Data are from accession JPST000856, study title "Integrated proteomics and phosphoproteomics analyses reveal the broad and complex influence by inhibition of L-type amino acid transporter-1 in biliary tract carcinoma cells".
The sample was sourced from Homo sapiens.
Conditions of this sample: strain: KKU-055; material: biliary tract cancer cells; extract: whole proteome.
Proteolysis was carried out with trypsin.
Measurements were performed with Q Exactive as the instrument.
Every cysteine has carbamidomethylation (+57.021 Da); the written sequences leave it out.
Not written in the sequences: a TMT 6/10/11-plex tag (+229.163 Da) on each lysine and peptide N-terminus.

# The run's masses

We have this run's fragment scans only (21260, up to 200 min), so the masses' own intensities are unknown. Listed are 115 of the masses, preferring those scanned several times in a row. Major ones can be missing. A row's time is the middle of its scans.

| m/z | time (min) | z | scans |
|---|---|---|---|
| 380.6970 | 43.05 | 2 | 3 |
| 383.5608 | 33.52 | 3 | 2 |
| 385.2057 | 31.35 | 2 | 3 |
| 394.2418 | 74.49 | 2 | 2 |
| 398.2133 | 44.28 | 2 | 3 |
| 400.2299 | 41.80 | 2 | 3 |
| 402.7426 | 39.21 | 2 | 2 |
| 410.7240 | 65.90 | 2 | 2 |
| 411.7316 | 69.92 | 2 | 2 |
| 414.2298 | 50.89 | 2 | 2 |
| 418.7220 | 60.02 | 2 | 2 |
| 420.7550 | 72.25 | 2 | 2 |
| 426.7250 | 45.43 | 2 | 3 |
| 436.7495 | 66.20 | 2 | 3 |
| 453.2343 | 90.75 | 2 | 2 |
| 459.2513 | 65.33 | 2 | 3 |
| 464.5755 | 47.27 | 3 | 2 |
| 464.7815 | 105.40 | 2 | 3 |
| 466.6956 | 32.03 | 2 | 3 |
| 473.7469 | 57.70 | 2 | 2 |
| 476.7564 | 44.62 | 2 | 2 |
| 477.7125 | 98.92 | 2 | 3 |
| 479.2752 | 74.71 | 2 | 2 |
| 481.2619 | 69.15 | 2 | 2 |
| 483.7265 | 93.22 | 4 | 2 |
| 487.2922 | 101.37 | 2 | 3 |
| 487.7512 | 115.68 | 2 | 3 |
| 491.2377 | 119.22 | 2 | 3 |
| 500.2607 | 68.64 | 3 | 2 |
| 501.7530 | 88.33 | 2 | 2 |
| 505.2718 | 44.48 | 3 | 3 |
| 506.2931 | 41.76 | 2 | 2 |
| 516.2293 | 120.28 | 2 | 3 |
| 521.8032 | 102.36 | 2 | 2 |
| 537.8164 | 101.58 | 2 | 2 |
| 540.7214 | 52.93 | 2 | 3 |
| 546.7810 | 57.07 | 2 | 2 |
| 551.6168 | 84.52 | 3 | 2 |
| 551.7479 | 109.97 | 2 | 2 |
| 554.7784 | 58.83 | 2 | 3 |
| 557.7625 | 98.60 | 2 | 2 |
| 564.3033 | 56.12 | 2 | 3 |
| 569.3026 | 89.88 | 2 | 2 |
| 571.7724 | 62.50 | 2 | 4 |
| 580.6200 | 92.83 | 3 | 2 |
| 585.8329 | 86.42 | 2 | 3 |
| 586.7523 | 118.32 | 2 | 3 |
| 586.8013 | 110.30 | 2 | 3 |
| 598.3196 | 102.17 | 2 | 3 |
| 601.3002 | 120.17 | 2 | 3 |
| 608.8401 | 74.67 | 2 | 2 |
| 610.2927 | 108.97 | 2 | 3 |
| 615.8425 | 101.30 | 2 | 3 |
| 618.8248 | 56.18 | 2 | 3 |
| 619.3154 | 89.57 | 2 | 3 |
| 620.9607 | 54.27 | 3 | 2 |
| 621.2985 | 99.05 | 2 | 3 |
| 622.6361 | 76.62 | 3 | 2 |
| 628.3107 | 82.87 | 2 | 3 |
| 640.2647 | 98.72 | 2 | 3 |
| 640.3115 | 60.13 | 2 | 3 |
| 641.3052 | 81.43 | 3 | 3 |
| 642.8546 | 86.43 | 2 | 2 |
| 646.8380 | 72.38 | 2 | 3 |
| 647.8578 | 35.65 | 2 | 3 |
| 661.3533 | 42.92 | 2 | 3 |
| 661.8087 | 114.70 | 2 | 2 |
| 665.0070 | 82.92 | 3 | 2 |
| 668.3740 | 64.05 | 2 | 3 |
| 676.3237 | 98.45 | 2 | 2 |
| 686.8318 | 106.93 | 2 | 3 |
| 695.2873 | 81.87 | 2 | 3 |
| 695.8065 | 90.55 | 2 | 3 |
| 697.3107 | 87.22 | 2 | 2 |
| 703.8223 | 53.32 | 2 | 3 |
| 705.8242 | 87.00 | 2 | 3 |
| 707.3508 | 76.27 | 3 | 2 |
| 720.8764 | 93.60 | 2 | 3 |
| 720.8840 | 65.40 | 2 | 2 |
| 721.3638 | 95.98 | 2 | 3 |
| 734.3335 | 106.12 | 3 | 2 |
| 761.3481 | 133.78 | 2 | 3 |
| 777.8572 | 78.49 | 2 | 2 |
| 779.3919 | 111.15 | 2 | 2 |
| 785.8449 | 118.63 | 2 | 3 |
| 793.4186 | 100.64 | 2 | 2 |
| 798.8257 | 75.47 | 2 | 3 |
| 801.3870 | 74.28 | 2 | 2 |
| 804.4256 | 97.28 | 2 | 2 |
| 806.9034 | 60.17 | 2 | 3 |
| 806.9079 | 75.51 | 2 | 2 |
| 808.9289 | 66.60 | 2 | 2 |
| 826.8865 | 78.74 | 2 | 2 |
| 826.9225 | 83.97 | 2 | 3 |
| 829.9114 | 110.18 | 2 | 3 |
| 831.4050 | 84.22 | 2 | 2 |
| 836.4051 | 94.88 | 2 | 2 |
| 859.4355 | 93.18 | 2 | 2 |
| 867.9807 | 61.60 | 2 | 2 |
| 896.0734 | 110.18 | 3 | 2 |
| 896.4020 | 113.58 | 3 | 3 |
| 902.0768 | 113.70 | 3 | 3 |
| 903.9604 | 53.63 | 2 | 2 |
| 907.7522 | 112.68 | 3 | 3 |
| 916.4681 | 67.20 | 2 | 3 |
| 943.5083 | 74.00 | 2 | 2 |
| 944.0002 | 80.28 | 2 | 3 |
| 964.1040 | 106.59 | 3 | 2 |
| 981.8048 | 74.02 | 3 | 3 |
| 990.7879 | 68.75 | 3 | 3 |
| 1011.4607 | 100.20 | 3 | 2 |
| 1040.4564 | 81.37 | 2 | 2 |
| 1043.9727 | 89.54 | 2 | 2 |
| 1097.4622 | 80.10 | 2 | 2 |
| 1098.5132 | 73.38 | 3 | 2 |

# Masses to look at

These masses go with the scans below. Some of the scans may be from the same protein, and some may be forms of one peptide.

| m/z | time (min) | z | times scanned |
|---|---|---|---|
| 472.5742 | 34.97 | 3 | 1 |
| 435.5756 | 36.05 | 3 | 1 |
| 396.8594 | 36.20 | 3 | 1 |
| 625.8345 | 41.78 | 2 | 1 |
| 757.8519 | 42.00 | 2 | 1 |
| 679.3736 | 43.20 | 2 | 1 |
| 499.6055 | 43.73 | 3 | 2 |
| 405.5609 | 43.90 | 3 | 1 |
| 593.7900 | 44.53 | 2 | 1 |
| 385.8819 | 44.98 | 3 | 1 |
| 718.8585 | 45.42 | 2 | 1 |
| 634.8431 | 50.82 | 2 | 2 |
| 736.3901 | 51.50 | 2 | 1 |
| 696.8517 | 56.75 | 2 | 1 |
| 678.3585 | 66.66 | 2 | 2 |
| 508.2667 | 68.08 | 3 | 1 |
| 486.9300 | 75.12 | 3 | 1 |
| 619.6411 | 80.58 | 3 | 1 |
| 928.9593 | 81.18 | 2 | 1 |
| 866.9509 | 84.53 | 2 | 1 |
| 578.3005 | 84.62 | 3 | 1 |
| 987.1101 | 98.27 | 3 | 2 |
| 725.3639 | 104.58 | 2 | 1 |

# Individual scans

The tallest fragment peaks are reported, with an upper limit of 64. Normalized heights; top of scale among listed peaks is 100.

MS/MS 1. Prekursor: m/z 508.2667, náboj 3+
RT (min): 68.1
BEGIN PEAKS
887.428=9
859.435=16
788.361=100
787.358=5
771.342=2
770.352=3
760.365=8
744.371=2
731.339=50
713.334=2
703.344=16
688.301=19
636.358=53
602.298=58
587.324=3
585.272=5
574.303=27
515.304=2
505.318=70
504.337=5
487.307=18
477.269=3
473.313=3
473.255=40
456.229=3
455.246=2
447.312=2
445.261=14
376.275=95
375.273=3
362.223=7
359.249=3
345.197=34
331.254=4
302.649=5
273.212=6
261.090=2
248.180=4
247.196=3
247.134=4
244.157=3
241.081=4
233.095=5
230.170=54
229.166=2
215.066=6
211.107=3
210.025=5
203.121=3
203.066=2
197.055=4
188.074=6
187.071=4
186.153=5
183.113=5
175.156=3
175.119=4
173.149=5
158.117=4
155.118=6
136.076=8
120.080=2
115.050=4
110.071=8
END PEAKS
Peak labels:
ion	m/z
y1	376.275
y2	505.318
y3	636.358
b1	345.197
b2	473.255
b3	602.298
b4	731.339
b5	788.361
b6	887.428
y1-NH3	359.249
y2-H2O	487.307
y2-H2O²⁺	244.157
b2-H2O	455.246
b2-NH3	456.229
b3-NH3	585.272
b4-H2O	713.334
b5-H2O	770.352
b5-NH3	771.342
a2	445.261
a3	574.303
a4	703.344
a5	760.365
a6	859.435
EG internal	187.071
ME-CO internal	233.095
ME internal	261.090
tag ion	230.170
Best hit: DQEEGVMEK
How sure: very high, 99%

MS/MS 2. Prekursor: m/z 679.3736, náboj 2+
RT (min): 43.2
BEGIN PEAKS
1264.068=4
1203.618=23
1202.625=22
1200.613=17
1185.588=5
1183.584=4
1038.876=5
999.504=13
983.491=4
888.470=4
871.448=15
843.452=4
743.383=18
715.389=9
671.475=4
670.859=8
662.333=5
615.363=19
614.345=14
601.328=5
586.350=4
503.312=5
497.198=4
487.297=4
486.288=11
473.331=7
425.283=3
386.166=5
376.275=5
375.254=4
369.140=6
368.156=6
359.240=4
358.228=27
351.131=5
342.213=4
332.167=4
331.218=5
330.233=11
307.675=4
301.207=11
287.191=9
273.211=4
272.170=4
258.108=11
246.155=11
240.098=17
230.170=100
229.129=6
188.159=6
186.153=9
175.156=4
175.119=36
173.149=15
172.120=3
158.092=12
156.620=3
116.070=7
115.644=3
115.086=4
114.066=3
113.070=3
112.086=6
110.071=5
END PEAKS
Peak labels:
ion	m/z
y1	175.119
y2	246.155
y3	359.240
y4	487.297
b1	358.228
b2	486.288
b3	614.345
b4	743.383
b5	871.448
b6	999.504
y1-NH3	158.092
y2-NH3	229.129
y3-NH3	342.213
y8-NH3	983.491
a1	330.233
a3	586.350
a4	715.389
a5	843.452
precursor-NH3²⁺	670.859
QQE-H2O internal	368.156
QQE internal	386.166
imm. R-NH3	112.086
tag ion	230.170
Best hit: QQQEQQLAR
How sure: very high, 99%

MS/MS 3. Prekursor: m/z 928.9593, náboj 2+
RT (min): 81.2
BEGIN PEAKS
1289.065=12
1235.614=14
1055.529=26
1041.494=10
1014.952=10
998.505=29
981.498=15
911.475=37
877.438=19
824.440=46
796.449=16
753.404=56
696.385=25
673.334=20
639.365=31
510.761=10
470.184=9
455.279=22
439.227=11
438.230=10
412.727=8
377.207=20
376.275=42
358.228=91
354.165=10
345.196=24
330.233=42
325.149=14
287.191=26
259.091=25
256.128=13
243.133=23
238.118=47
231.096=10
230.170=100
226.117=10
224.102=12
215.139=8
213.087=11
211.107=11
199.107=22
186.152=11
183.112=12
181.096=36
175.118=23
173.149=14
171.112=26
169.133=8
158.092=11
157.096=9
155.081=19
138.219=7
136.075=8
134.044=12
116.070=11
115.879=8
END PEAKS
Peak labels:
ion	m/z
y1	134.044
b1	287.191
b2	358.228
b3	455.279
b5	639.365
b6	696.385
b7	753.404
b8	824.440
b9	911.475
b10	998.505
b11	1055.529
b13-H2O	1235.614
a2	330.233
a8	796.449
GPT-H2O internal	238.118
GPT internal	256.128
tag ion	230.170
Best hit: GAPPSGGASSGPTIEEVD
How sure: very high, 99%

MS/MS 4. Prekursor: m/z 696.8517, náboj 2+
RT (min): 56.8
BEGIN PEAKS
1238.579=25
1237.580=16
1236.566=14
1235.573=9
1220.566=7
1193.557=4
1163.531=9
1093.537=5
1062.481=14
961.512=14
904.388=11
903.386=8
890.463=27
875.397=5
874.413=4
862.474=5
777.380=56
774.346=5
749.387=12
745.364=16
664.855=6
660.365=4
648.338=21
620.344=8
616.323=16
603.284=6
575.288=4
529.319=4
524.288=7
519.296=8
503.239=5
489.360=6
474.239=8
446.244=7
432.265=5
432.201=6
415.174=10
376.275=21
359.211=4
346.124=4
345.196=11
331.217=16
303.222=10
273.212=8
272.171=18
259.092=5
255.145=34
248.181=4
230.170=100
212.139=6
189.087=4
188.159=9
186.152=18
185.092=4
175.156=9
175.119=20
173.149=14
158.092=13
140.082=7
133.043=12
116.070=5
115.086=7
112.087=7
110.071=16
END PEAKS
Peak labels:
ion	m/z
y1	175.119
y2	272.171
y3	432.201
y4	503.239
y5	616.323
y6	745.364
y7	874.413
y9	1062.481
b1	331.217
b2	432.265
b3	519.296
b4	648.338
b5	777.380
b6	890.463
y1-NH3	158.092
y2-NH3	255.145
y3-NH3	415.174
a1	303.222
a4	620.344
a5	749.387
a6	862.474
SEE internal	346.124
imm. R-NH3	112.087
imm. C(cam)	133.043
tag ion	230.170
Best hit: TTSEELACPR
How sure: very high, 99%

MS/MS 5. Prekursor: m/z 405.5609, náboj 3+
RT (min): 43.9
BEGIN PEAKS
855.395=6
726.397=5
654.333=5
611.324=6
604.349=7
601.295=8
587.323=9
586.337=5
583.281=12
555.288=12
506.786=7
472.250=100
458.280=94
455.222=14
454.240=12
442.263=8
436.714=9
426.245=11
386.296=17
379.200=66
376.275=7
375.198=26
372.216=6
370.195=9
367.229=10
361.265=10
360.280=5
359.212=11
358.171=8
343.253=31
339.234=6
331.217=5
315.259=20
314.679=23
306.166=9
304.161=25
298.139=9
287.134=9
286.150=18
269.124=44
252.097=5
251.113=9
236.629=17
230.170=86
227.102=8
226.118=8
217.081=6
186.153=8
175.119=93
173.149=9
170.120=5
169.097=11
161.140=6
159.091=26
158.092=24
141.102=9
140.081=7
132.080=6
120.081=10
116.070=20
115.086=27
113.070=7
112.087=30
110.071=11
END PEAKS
Peak labels:
ion	m/z
y1	175.119
y2	304.161
y3	375.198
y4	472.250
y4²⁺	236.629
y5²⁺	314.679
y6²⁺	379.200
y7²⁺	436.714
b1	343.253
b2	458.280
b3	587.323
b4²⁺	372.216
y1-NH3	158.092
y2-H2O	286.150
y2-NH3	287.134
y3-NH3	358.171
y4-H2O	454.240
y4-NH3	455.222
y5-NH3	611.324
y5-NH3²⁺	306.166
y6-H2O²⁺	370.195
y7-NH3	855.395
b4-NH3	726.397
a1	315.259
PA-CO internal	141.102
PA internal	169.097
PAE internal	298.139
imm. R-NH3	112.087
tag ion	230.170
Best hit: LN(deam)ERPAER
How sure: very high, 99%

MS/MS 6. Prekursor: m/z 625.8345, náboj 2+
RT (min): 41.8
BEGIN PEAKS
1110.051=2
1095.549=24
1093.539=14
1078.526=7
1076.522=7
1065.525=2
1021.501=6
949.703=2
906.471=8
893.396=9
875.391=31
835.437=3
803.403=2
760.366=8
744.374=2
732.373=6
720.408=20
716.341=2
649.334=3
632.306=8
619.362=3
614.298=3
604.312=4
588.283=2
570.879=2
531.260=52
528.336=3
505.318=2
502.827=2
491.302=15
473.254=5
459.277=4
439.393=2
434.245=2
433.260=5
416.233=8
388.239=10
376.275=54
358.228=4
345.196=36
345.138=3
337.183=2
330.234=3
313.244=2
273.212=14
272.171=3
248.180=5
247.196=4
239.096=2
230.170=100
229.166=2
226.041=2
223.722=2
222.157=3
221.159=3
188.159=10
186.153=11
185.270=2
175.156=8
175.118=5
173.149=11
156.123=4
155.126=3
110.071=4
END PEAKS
Peak labels:
ion	m/z
y1	376.275
y2	491.302
y3	619.362
y4	720.408
y5	835.437
y6	906.471
b1	345.196
b2	416.233
b3	531.260
b4	632.306
b5	760.366
b6	875.391
b4-H2O	614.298
a2	388.239
a4	604.312
a5	732.373
DTQ internal	345.138
tag ion	230.170
Best hit: DADTQDK
How sure: very high, 99%

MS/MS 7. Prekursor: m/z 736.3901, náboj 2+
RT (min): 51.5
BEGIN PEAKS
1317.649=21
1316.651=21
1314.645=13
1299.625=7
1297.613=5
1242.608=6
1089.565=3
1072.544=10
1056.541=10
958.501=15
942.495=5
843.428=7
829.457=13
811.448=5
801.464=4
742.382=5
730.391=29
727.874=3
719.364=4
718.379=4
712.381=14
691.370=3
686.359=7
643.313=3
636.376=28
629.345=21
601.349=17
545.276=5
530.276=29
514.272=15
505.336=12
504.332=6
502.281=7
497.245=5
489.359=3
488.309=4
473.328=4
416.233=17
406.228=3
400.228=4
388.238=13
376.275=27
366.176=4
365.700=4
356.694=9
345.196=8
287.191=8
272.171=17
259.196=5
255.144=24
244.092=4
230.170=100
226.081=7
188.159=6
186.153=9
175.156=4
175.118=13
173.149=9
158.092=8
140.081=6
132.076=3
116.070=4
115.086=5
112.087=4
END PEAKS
Peak labels:
ion	m/z
y1	175.118
y2	272.171
y3	400.228
y4	514.272
y5	643.313
y6	742.382
y7	843.428
y8	942.495
y9	1056.541
b1	287.191
b2	416.233
b3	530.276
b4	629.345
b5	730.391
b6	829.457
b7	958.501
b8	1072.544
y1-NH3	158.092
y2-NH3	255.144
y4-NH3	497.245
b5-H2O	712.381
b6-H2O	811.448
a1	259.196
a2	388.238
a3	502.281
a4	601.349
a6	801.464
precursor-NH3²⁺	727.874
EN-H2O internal	226.081
EN internal	244.092
imm. R-NH3	112.087
tag ion	230.170
Best hit: GENVTVENQPR
How sure: very high, 99%

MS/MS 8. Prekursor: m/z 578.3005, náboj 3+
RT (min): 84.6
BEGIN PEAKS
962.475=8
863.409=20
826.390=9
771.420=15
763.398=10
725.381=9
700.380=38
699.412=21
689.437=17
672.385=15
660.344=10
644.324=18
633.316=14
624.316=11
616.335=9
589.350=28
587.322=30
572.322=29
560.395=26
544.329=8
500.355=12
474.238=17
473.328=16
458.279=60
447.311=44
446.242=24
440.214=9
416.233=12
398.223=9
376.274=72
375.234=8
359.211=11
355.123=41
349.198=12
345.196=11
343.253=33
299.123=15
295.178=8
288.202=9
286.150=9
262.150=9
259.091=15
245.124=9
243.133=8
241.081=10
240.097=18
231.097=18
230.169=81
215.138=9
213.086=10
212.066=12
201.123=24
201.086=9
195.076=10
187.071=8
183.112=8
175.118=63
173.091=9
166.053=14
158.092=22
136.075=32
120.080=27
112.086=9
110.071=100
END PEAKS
Peak labels:
ion	m/z
y1	175.118
y2	262.150
y3	375.234
y5	633.316
y7	863.409
y8	962.475
b1	343.253
b2	458.279
b3	572.322
b4	700.380
b5	771.420
y1-NH3	158.092
y2-NH3	245.124
a3	544.329
a4	672.385
imm. R-NH3	112.086
tag ion	230.169
Best hit: LDNQAVTEEELSR
How sure: very high, 99%

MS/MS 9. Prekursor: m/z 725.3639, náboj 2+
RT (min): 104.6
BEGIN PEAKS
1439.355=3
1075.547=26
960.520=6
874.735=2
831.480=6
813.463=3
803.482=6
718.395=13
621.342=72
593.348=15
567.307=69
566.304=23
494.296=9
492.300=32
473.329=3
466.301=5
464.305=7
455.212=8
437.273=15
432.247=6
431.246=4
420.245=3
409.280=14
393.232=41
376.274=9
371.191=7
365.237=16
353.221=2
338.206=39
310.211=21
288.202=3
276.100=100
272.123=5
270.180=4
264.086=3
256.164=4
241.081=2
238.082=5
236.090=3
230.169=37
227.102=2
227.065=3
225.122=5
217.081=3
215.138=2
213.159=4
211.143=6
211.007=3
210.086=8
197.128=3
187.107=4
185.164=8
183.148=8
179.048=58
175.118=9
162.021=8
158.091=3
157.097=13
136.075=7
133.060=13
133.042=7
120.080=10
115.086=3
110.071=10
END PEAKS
Peak labels:
ion	m/z
y1	179.048
y2	276.100
b1	393.232
b2	492.300
b3	621.342
b4	718.395
b5	831.480
b6	960.520
b7	1075.547
b5-H2O	813.463
a1	365.237
a2	464.305
a3	593.348
a5	803.482
PI-CO internal	183.148
VP internal	197.128
PI internal	211.143
EP internal	227.102
PIED internal	455.212
imm. C(cam)	133.042
imm. Y	136.075
tag ion	230.169
Best hit: YVEPIEDVPC
How sure: high, 90%

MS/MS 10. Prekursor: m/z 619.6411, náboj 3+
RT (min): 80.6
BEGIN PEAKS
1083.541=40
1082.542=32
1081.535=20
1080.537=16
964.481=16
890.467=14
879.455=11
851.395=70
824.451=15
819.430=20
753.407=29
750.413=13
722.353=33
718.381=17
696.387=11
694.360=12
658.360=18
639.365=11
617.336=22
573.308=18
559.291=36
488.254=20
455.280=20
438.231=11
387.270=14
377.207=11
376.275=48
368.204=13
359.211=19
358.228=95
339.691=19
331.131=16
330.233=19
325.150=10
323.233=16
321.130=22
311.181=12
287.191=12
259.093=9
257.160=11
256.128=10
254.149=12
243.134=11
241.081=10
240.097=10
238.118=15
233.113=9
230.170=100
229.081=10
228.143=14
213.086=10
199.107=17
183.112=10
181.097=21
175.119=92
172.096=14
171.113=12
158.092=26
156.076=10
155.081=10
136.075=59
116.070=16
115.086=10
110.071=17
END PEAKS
The same neutral mass as scan 3, in a different charge state. Recurring here: that scan's b1, b2, b3, b5, b6, b7 and b8.
Peak labels:
ion	m/z
y2	233.113
b1	287.191
b2	358.228
b3	455.280
b5	639.365
b6	696.387
b7	753.407
b8	824.451
a2	330.233
tag ion	230.170
Best hit: GAPPSGGASSGPTIEEVD
How sure: high, 90%

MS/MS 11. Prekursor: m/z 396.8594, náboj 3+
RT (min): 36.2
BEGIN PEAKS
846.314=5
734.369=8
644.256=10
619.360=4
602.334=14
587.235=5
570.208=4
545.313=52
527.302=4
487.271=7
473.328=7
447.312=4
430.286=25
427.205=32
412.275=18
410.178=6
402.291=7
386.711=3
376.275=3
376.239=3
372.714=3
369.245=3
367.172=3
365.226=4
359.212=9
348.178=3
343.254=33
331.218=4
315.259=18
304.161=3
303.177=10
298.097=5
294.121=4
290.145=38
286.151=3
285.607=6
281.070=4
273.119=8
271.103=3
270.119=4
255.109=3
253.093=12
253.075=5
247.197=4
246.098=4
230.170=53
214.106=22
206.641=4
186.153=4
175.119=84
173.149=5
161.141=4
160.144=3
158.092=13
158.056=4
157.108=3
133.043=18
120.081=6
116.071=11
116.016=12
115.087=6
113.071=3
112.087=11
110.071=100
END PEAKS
Peak labels:
ion	m/z
y1	175.119
y2	290.145
y3	427.205
y3²⁺	214.106
y4	587.235
y4²⁺	294.121
y5	644.256
y7	846.314
b1	343.254
b2	430.286
b3	545.313
b4	602.334
y1-H2O	157.108
y1-NH3	158.092
y2-NH3	273.119
y3-NH3	410.178
y4-NH3	570.208
y4-NH3²⁺	285.607
b2-H2O	412.275
b3-H2O	527.302
a1	315.259
a2	402.291
HD internal	253.093
CH internal	298.097
imm. H	110.071
imm. R-NH3	112.087
imm. C(cam)	133.043
tag ion	230.170
Best hit: LSDGCHDR
How sure: very high, 99%

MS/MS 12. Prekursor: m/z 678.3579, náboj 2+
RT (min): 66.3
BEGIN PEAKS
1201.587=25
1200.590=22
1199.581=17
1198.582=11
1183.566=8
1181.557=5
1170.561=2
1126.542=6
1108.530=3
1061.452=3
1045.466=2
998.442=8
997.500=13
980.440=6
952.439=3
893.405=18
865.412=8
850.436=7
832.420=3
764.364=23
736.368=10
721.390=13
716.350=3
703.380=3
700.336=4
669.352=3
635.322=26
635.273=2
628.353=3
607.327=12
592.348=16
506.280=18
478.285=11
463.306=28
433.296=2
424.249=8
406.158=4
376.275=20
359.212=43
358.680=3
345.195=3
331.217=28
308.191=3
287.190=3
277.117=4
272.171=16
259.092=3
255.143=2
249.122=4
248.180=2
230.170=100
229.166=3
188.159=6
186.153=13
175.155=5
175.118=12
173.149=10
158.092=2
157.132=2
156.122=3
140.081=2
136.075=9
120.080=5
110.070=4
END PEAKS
Peak labels:
ion	m/z
y1	376.275
y2	463.306
y3	592.348
y4	721.390
y5	850.436
y6	997.500
b1	359.212
b2	506.280
b3	635.322
b4	764.364
b5	893.405
b6	980.440
y4-H2O	703.380
y5-H2O	832.420
a1	331.217
a2	478.285
a3	607.327
a4	736.368
a5	865.412
a6	952.439
precursor-H2O²⁺	669.352
FE-CO internal	249.122
EE internal	259.092
FE internal	277.117
FEE internal	406.158
imm. F	120.080
tag ion	230.170
Best hit: EFEEESK
How sure: very high, 99%

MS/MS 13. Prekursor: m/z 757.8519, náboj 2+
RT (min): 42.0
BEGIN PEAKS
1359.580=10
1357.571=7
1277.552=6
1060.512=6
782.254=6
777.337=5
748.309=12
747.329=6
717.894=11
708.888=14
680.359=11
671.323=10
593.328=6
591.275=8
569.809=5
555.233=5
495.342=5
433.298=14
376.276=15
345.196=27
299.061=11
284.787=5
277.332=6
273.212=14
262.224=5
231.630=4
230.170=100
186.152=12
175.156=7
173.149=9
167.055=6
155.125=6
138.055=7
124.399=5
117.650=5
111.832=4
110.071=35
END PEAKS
Peak labels:
ion	m/z
y1	376.276
y2	433.298
y3	593.328
y4	680.359
b1	345.196
b5	748.309
tag ion	230.170
Best hit: DGGCESSCGK
How sure: very high, 99%

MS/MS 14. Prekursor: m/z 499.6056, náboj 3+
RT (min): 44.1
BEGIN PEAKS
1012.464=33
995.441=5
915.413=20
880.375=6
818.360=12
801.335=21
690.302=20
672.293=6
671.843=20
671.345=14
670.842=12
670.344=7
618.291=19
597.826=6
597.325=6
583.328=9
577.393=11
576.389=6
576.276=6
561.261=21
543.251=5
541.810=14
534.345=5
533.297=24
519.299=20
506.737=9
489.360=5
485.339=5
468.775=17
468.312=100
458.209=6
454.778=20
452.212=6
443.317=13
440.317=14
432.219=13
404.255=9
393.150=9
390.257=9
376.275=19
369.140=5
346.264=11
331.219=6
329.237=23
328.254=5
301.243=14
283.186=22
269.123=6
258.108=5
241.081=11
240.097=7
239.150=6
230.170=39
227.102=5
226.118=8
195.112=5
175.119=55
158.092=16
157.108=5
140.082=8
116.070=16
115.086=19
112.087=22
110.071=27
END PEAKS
Peak labels:
ion	m/z
y1	175.119
y3	432.219
y4	561.261
y5	690.302
y6	818.360
y7	915.413
y7²⁺	458.209
y8	1012.464
y8²⁺	506.737
b1	329.237
b2	485.339
b5²⁺	404.255
b6²⁺	468.775
b7²⁺	533.297
b8²⁺	597.325
y1-H2O	157.108
y1-NH3	158.092
y4-H2O	543.251
y5-H2O	672.293
y6-NH3	801.335
y8-NH3	995.441
y9-NH3²⁺	576.276
b2-NH3	468.312
b3-NH3²⁺	283.186
b4-H2O²⁺	331.219
a1	301.243
PP internal	195.112
PQ internal	226.118
QE-H2O internal	240.097
QE internal	258.108
PPQE internal	452.212
imm. R-NH3	112.087
tag ion	230.170
b8²⁺ 13C	597.826
Best hit: VRPPQEEQER
How sure: very high, 99%

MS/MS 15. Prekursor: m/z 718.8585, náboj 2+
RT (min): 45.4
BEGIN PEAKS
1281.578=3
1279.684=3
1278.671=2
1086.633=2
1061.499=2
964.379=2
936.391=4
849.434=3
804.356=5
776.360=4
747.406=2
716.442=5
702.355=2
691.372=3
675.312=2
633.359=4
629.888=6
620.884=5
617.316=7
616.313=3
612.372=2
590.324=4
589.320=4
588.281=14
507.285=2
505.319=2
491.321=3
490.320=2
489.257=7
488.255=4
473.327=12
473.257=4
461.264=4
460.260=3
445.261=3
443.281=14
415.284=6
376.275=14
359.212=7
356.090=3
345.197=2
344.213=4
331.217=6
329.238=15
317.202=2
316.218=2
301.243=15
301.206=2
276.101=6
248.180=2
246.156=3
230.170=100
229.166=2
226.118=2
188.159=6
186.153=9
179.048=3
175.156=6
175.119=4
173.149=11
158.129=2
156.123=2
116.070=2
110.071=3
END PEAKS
Peak labels:
ion	m/z
y1	376.275
y2	473.327
y3	633.359
y5	849.434
b1	345.197
b2	473.257
b3	588.281
b5	804.356
b6	964.379
a1	317.202
a2	445.261
a5	776.360
a6	936.391
tag ion	230.170
Best hit: DQDESCPK
How sure: very high, 98%

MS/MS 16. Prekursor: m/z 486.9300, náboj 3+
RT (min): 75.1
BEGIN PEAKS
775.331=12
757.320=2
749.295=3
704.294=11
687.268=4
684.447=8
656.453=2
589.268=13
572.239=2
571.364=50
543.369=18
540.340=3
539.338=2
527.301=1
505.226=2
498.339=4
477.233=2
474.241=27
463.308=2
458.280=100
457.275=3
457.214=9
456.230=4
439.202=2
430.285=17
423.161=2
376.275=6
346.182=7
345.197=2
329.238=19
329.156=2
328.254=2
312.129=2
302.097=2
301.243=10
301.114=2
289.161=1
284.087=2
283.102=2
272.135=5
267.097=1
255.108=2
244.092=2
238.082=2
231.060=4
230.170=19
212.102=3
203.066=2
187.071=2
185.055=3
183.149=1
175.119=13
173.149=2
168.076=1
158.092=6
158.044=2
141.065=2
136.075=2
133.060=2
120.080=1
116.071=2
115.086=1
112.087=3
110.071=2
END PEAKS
Peak labels:
ion	m/z
y1	175.119
y2	289.161
y3	346.182
y4	474.241
y5	589.268
y6	704.294
y7	775.331
b1	329.238
b2	458.280
b3	571.364
b4	684.447
y1-NH3	158.092
y2-NH3	272.135
y3-NH3	329.156
y4-H2O	456.230
y4-NH3	457.214
y5-NH3	572.239
y6-NH3	687.268
y7-H2O	757.320
a1	301.243
a2	430.285
a3	543.369
a4	656.453
AN(deam) internal	187.071
N(deam)D-CO internal	203.066
N(deam)D internal	231.060
DQ internal	244.092
DQG internal	301.114
AN(deam)D internal	302.097
imm. R-NH3	112.087
tag ion	230.170
Best hit: VEIIAN(deam)DQGNR
How sure: moderate, 75%
Close rivals: VEILAN(deam)DQGNR [very low, 25%]
These differ only by I and L, which have the same mass.

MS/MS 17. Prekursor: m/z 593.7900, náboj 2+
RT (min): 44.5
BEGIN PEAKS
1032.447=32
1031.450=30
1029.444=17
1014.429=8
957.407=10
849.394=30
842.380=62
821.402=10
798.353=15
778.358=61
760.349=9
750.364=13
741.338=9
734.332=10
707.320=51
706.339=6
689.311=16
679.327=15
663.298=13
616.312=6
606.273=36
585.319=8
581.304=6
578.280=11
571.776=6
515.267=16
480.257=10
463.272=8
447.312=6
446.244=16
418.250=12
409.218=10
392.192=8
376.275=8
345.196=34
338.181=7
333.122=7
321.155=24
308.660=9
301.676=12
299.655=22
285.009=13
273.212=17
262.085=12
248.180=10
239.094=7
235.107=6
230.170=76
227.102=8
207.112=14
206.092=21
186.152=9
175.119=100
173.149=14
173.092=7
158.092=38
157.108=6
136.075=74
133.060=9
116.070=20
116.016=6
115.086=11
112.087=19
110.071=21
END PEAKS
Peak labels:
ion	m/z
y1	175.119
y2	338.181
y3	409.218
y4	480.257
y5	581.304
y6	741.338
y7	842.380
b1	345.196
b2	446.244
b3	606.273
b4	707.320
b5	778.358
b6	849.394
y1-H2O	157.108
y1-NH3	158.092
y2-NH3	321.155
y3-NH3	392.192
b4-H2O	689.311
b5-H2O	760.349
a2	418.250
a3	578.280
a4	679.327
a5	750.364
a6	821.402
TA internal	173.092
AY-CO internal	207.112
AY internal	235.107
TC internal	262.085
CTA internal	333.122
imm. R-NH3	112.087
imm. Y	136.075
tag ion	230.170
Best hit: DTCTAAYR
How sure: very high, 99%

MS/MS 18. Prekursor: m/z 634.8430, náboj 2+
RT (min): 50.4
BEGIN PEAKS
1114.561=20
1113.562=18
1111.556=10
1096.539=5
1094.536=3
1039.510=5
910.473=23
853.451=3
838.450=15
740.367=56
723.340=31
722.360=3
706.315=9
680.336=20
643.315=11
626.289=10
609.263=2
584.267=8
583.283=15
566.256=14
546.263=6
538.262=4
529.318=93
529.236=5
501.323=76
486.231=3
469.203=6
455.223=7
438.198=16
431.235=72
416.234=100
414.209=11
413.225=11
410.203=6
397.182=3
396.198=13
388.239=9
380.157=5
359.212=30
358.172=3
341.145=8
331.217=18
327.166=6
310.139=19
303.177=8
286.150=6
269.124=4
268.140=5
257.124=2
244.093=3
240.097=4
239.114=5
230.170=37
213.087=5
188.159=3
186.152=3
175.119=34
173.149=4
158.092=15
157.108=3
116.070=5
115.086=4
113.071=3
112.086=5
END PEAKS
Peak labels:
ion	m/z
y1	175.119
y2	303.177
y3	431.235
y4	546.263
y5	643.315
y6	740.367
y7	853.451
y8	910.473
b1	359.212
b2	416.234
b3	529.318
b6	838.450
y1-H2O	157.108
y1-NH3	158.092
y2-NH3	286.150
y3-H2O	413.225
y3-NH3	414.209
y4-NH3	529.236
y5-NH3	626.289
y6-H2O	722.360
y6-NH3	723.340
a1	331.217
a2	388.239
a3	501.323
PD internal	213.087
DQ internal	244.093
QQ internal	257.124
PPD internal	310.139
PDQ internal	341.145
PPDQ internal	438.198
PDQQ internal	469.203
PPDQQ internal	566.256
imm. R-NH3	112.086
tag ion	230.170
Best hit: EGIPPDQQR
How sure: very high, 99%

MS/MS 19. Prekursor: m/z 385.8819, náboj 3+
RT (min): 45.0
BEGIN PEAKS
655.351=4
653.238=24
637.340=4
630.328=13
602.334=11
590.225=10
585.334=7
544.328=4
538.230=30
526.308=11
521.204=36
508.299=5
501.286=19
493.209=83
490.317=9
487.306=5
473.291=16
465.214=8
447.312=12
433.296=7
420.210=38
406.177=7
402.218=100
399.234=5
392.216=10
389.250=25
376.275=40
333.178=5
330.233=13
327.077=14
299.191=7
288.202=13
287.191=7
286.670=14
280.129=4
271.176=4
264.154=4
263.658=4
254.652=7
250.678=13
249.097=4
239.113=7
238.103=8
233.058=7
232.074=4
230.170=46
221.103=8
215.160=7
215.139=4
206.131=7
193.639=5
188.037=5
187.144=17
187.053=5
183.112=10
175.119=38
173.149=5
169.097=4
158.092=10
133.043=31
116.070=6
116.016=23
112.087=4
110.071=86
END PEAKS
Peak labels:
ion	m/z
y1	175.119
y2	288.202
y3	389.250
y4	526.308
y4²⁺	263.658
y5	655.351
b1	287.191
b2	402.218
b3	501.286
b4	630.328
y1-NH3	158.092
y2-NH3	271.176
y4-H2O	508.299
y4-H2O²⁺	254.652
y5-H2O	637.340
a3	473.291
a4	602.334
imm. H	110.071
imm. R-NH3	112.087
tag ion	230.170
Best hit: GDVEHTIR
How sure: very high, 99%

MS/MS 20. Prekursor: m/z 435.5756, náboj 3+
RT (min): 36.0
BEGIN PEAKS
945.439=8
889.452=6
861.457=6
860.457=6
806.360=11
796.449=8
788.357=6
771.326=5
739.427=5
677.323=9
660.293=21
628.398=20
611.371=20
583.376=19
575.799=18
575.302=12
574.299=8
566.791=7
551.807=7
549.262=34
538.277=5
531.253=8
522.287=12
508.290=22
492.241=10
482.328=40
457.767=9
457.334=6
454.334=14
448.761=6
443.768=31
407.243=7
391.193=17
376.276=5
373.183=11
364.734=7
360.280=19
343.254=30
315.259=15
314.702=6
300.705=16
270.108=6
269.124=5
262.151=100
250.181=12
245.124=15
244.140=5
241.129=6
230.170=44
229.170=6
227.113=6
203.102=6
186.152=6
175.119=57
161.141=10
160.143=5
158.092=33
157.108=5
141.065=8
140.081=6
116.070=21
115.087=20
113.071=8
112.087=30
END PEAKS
Peak labels:
ion	m/z
y1	175.119
y2	262.151
y3	391.193
y4	492.241
y5	549.262
y6	677.323
y7	806.360
b1	343.254
b2²⁺	250.181
b3	628.398
b3²⁺	314.702
b5²⁺	407.243
b6²⁺	457.767
b7²⁺	522.287
y1-H2O	157.108
y1-NH3	158.092
y2-H2O	244.140
y2-NH3	245.124
y3-H2O	373.183
y5-H2O	531.253
y6-NH3	660.293
y7-H2O	788.357
y8-NH3	945.439
b2-NH3	482.328
b3-NH3	611.371
b4-NH3	739.427
b5-NH3	796.449
b6-H2O²⁺	448.761
a1	315.259
imm. R-NH3	112.087
tag ion	230.170
Best hit: LREQGTESR
How sure: very high, 99%

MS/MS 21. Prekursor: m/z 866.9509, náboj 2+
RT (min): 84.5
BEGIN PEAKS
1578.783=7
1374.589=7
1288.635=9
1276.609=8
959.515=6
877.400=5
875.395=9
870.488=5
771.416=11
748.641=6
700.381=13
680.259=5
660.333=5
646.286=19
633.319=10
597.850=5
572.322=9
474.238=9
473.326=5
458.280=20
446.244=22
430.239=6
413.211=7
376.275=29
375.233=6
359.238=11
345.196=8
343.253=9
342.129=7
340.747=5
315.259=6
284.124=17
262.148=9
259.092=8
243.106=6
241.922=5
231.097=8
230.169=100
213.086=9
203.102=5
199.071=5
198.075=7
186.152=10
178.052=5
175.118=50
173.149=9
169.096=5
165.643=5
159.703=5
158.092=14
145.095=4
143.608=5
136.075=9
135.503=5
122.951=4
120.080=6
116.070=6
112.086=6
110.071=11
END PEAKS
The same neutral mass as scan 8, in a different charge state and at about the same time. Recurring here: that scan's b2, b3, b4, b5, y1, y2, y3 and y5.
Peak labels:
ion	m/z
y1	175.118
y2	262.148
y3	375.233
y5	633.319
b1	343.253
b2	458.280
b3	572.322
b4	700.381
b5	771.416
b6	870.488
y1-NH3	158.092
a1	315.259
NQAV internal	413.211
imm. R-NH3	112.086
tag ion	230.169
Best hit: LDNQAVTEEELSR
How sure: very high, 99%

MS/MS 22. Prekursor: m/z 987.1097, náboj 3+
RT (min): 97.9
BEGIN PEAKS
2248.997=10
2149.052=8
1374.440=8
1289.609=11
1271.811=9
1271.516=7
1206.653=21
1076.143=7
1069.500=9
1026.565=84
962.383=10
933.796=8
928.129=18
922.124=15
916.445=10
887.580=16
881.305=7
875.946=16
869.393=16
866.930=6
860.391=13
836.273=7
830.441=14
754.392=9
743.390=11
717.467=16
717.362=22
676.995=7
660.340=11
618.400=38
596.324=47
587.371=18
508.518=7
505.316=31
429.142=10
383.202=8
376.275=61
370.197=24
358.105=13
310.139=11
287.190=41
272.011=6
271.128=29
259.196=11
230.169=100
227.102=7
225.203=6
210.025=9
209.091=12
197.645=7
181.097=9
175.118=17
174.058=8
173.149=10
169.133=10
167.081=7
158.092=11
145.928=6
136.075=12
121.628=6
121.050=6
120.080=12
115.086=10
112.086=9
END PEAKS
Peak labels:
ion	m/z
y1	175.118
y8	660.340
y9	717.362
y10	830.441
y12	1026.565
b1	287.190
b4	596.324
b5	743.390
y1-NH3	158.092
y14-H3PO4	1206.653
a1	259.196
PPD internal	310.139
REP internal	383.202
imm. R-NH3	112.086
imm. F	120.080
tag ion	230.169
Best hit: GPPDFS(ph)SDEEREPT(ph)PVLGSGAAAAGR
How sure: low, 50%
Close rivals: GPPDFSS(ph)DEEREPT(ph)PVLGSGAAAAGR [low, 40%]; anything else [very low, 10%]
The fragments leave the site open.

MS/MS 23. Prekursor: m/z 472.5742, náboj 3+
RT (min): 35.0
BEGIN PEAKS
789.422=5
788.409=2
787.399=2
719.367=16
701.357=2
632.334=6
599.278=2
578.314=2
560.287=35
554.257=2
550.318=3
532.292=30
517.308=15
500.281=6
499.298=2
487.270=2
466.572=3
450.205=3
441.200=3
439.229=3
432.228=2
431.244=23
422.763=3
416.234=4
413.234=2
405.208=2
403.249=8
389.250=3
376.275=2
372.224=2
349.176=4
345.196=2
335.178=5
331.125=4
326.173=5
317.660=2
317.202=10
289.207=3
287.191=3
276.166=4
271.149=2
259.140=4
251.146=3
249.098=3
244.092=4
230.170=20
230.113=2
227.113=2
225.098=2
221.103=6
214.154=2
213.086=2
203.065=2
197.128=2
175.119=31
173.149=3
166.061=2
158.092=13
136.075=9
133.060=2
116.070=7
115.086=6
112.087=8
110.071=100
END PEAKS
Peak labels:
ion	m/z
y1	175.119
y2	276.166
y3	389.250
y4	517.308
y5	632.334
y6	719.367
b1	317.202
b2	431.244
b3	560.287
b4²⁺	349.176
b6²⁺	450.205
y1-NH3	158.092
y2-NH3	259.140
y3-NH3	372.224
y4-H2O	499.298
y4-NH3	500.281
y6-H2O	701.357
b2-H2O	413.234
b6-H2O²⁺	441.200
a1	289.207
a2	403.249
a3	532.292
precursor-H2O³⁺	466.572
SD internal	203.065
HS internal	225.098
NE internal	244.092
SDQ internal	331.125
imm. H	110.071
imm. R-NH3	112.087
tag ion	230.170
Best hit: SNEHSDQLTR
How sure: very high, 99%

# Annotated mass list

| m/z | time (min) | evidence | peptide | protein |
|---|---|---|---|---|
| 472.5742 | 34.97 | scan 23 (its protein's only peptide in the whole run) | SNEHSDQLTR | BRCA2 (rests on one peptide) |
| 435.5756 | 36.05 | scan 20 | LREQGTESR | TMPO |
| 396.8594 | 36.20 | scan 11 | LSDGCHDR | WAC |
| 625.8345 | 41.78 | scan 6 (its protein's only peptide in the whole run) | DADTQDK | GNE (rests on one peptide) |
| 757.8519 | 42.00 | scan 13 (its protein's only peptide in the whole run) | DGGCESSCGK | FRAS1 (rests on one peptide) |
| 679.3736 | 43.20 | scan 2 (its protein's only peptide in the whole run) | QQQEQQLAR | TNRC6B (rests on one peptide) |
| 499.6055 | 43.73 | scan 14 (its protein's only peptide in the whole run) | VRPPQEEQER | ITGAV (rests on one peptide) |
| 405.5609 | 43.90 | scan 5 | LN(deam)ERPAER | NAT10 |
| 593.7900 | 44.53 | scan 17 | DTCTAAYR | EXOC4 |
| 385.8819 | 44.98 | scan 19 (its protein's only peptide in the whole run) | GDVEHTIR | GMPR2 (rests on one peptide) |
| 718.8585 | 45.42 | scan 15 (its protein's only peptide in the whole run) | DQDESCPK | DCLRE1A (rests on one peptide) |
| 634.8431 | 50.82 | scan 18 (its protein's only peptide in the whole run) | EGIPPDQQR | UBA52 (or a close relative) (rests on one peptide) |
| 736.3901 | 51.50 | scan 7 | GENVTVENQPR | EXOC4 |
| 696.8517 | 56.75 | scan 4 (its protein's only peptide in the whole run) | TTSEELACPR | XPO6 (rests on one peptide) |
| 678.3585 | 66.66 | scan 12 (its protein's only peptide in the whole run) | EFEEESK | MTA2 (rests on one peptide) |
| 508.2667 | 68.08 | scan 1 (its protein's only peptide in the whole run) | DQEEGVMEK | SLC39A14 (rests on one peptide) |
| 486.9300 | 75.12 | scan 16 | VEIIAN(deam)DQGNR (I or L uncertain) | HSPA8 (or a close relative) |
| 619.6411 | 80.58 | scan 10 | GAPPSGGASSGPTIEEVD | HSPA8 |
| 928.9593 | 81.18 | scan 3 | GAPPSGGASSGPTIEEVD | HSPA8 |
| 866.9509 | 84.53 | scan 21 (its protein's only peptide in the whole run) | LDNQAVTEEELSR | CFAP410 (rests on one peptide) |
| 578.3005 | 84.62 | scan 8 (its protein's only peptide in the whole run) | LDNQAVTEEELSR | CFAP410 (rests on one peptide) |
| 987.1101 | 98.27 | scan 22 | GPPDFS(ph)SDEEREPT(ph)PVLGSGAAAAGR (site uncertain) | TMPO |
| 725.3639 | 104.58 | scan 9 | YVEPIEDVPC | EEF2 |

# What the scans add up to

- Scans 3, 10 and 16: 2 peptides of Heat shock cognate 71 kDa protein (HSPA8, P11142). These scans cover residues 26-36 and 629-646 of its 646 residues. 1 of the peptides could also come from a close relative.
- Scans 7 and 17: 2 peptides of Exocyst complex component 4 (EXOC4, Q96A65). These scans cover residues 326-336 and 617-624 of its 974 residues.
- Scans 20 and 22: 2 peptides of Lamina-associated polypeptide 2, isoforms beta/gamma (TMPO, P42167). These scans cover residues 61-86 and 149-157 of its 454 residues.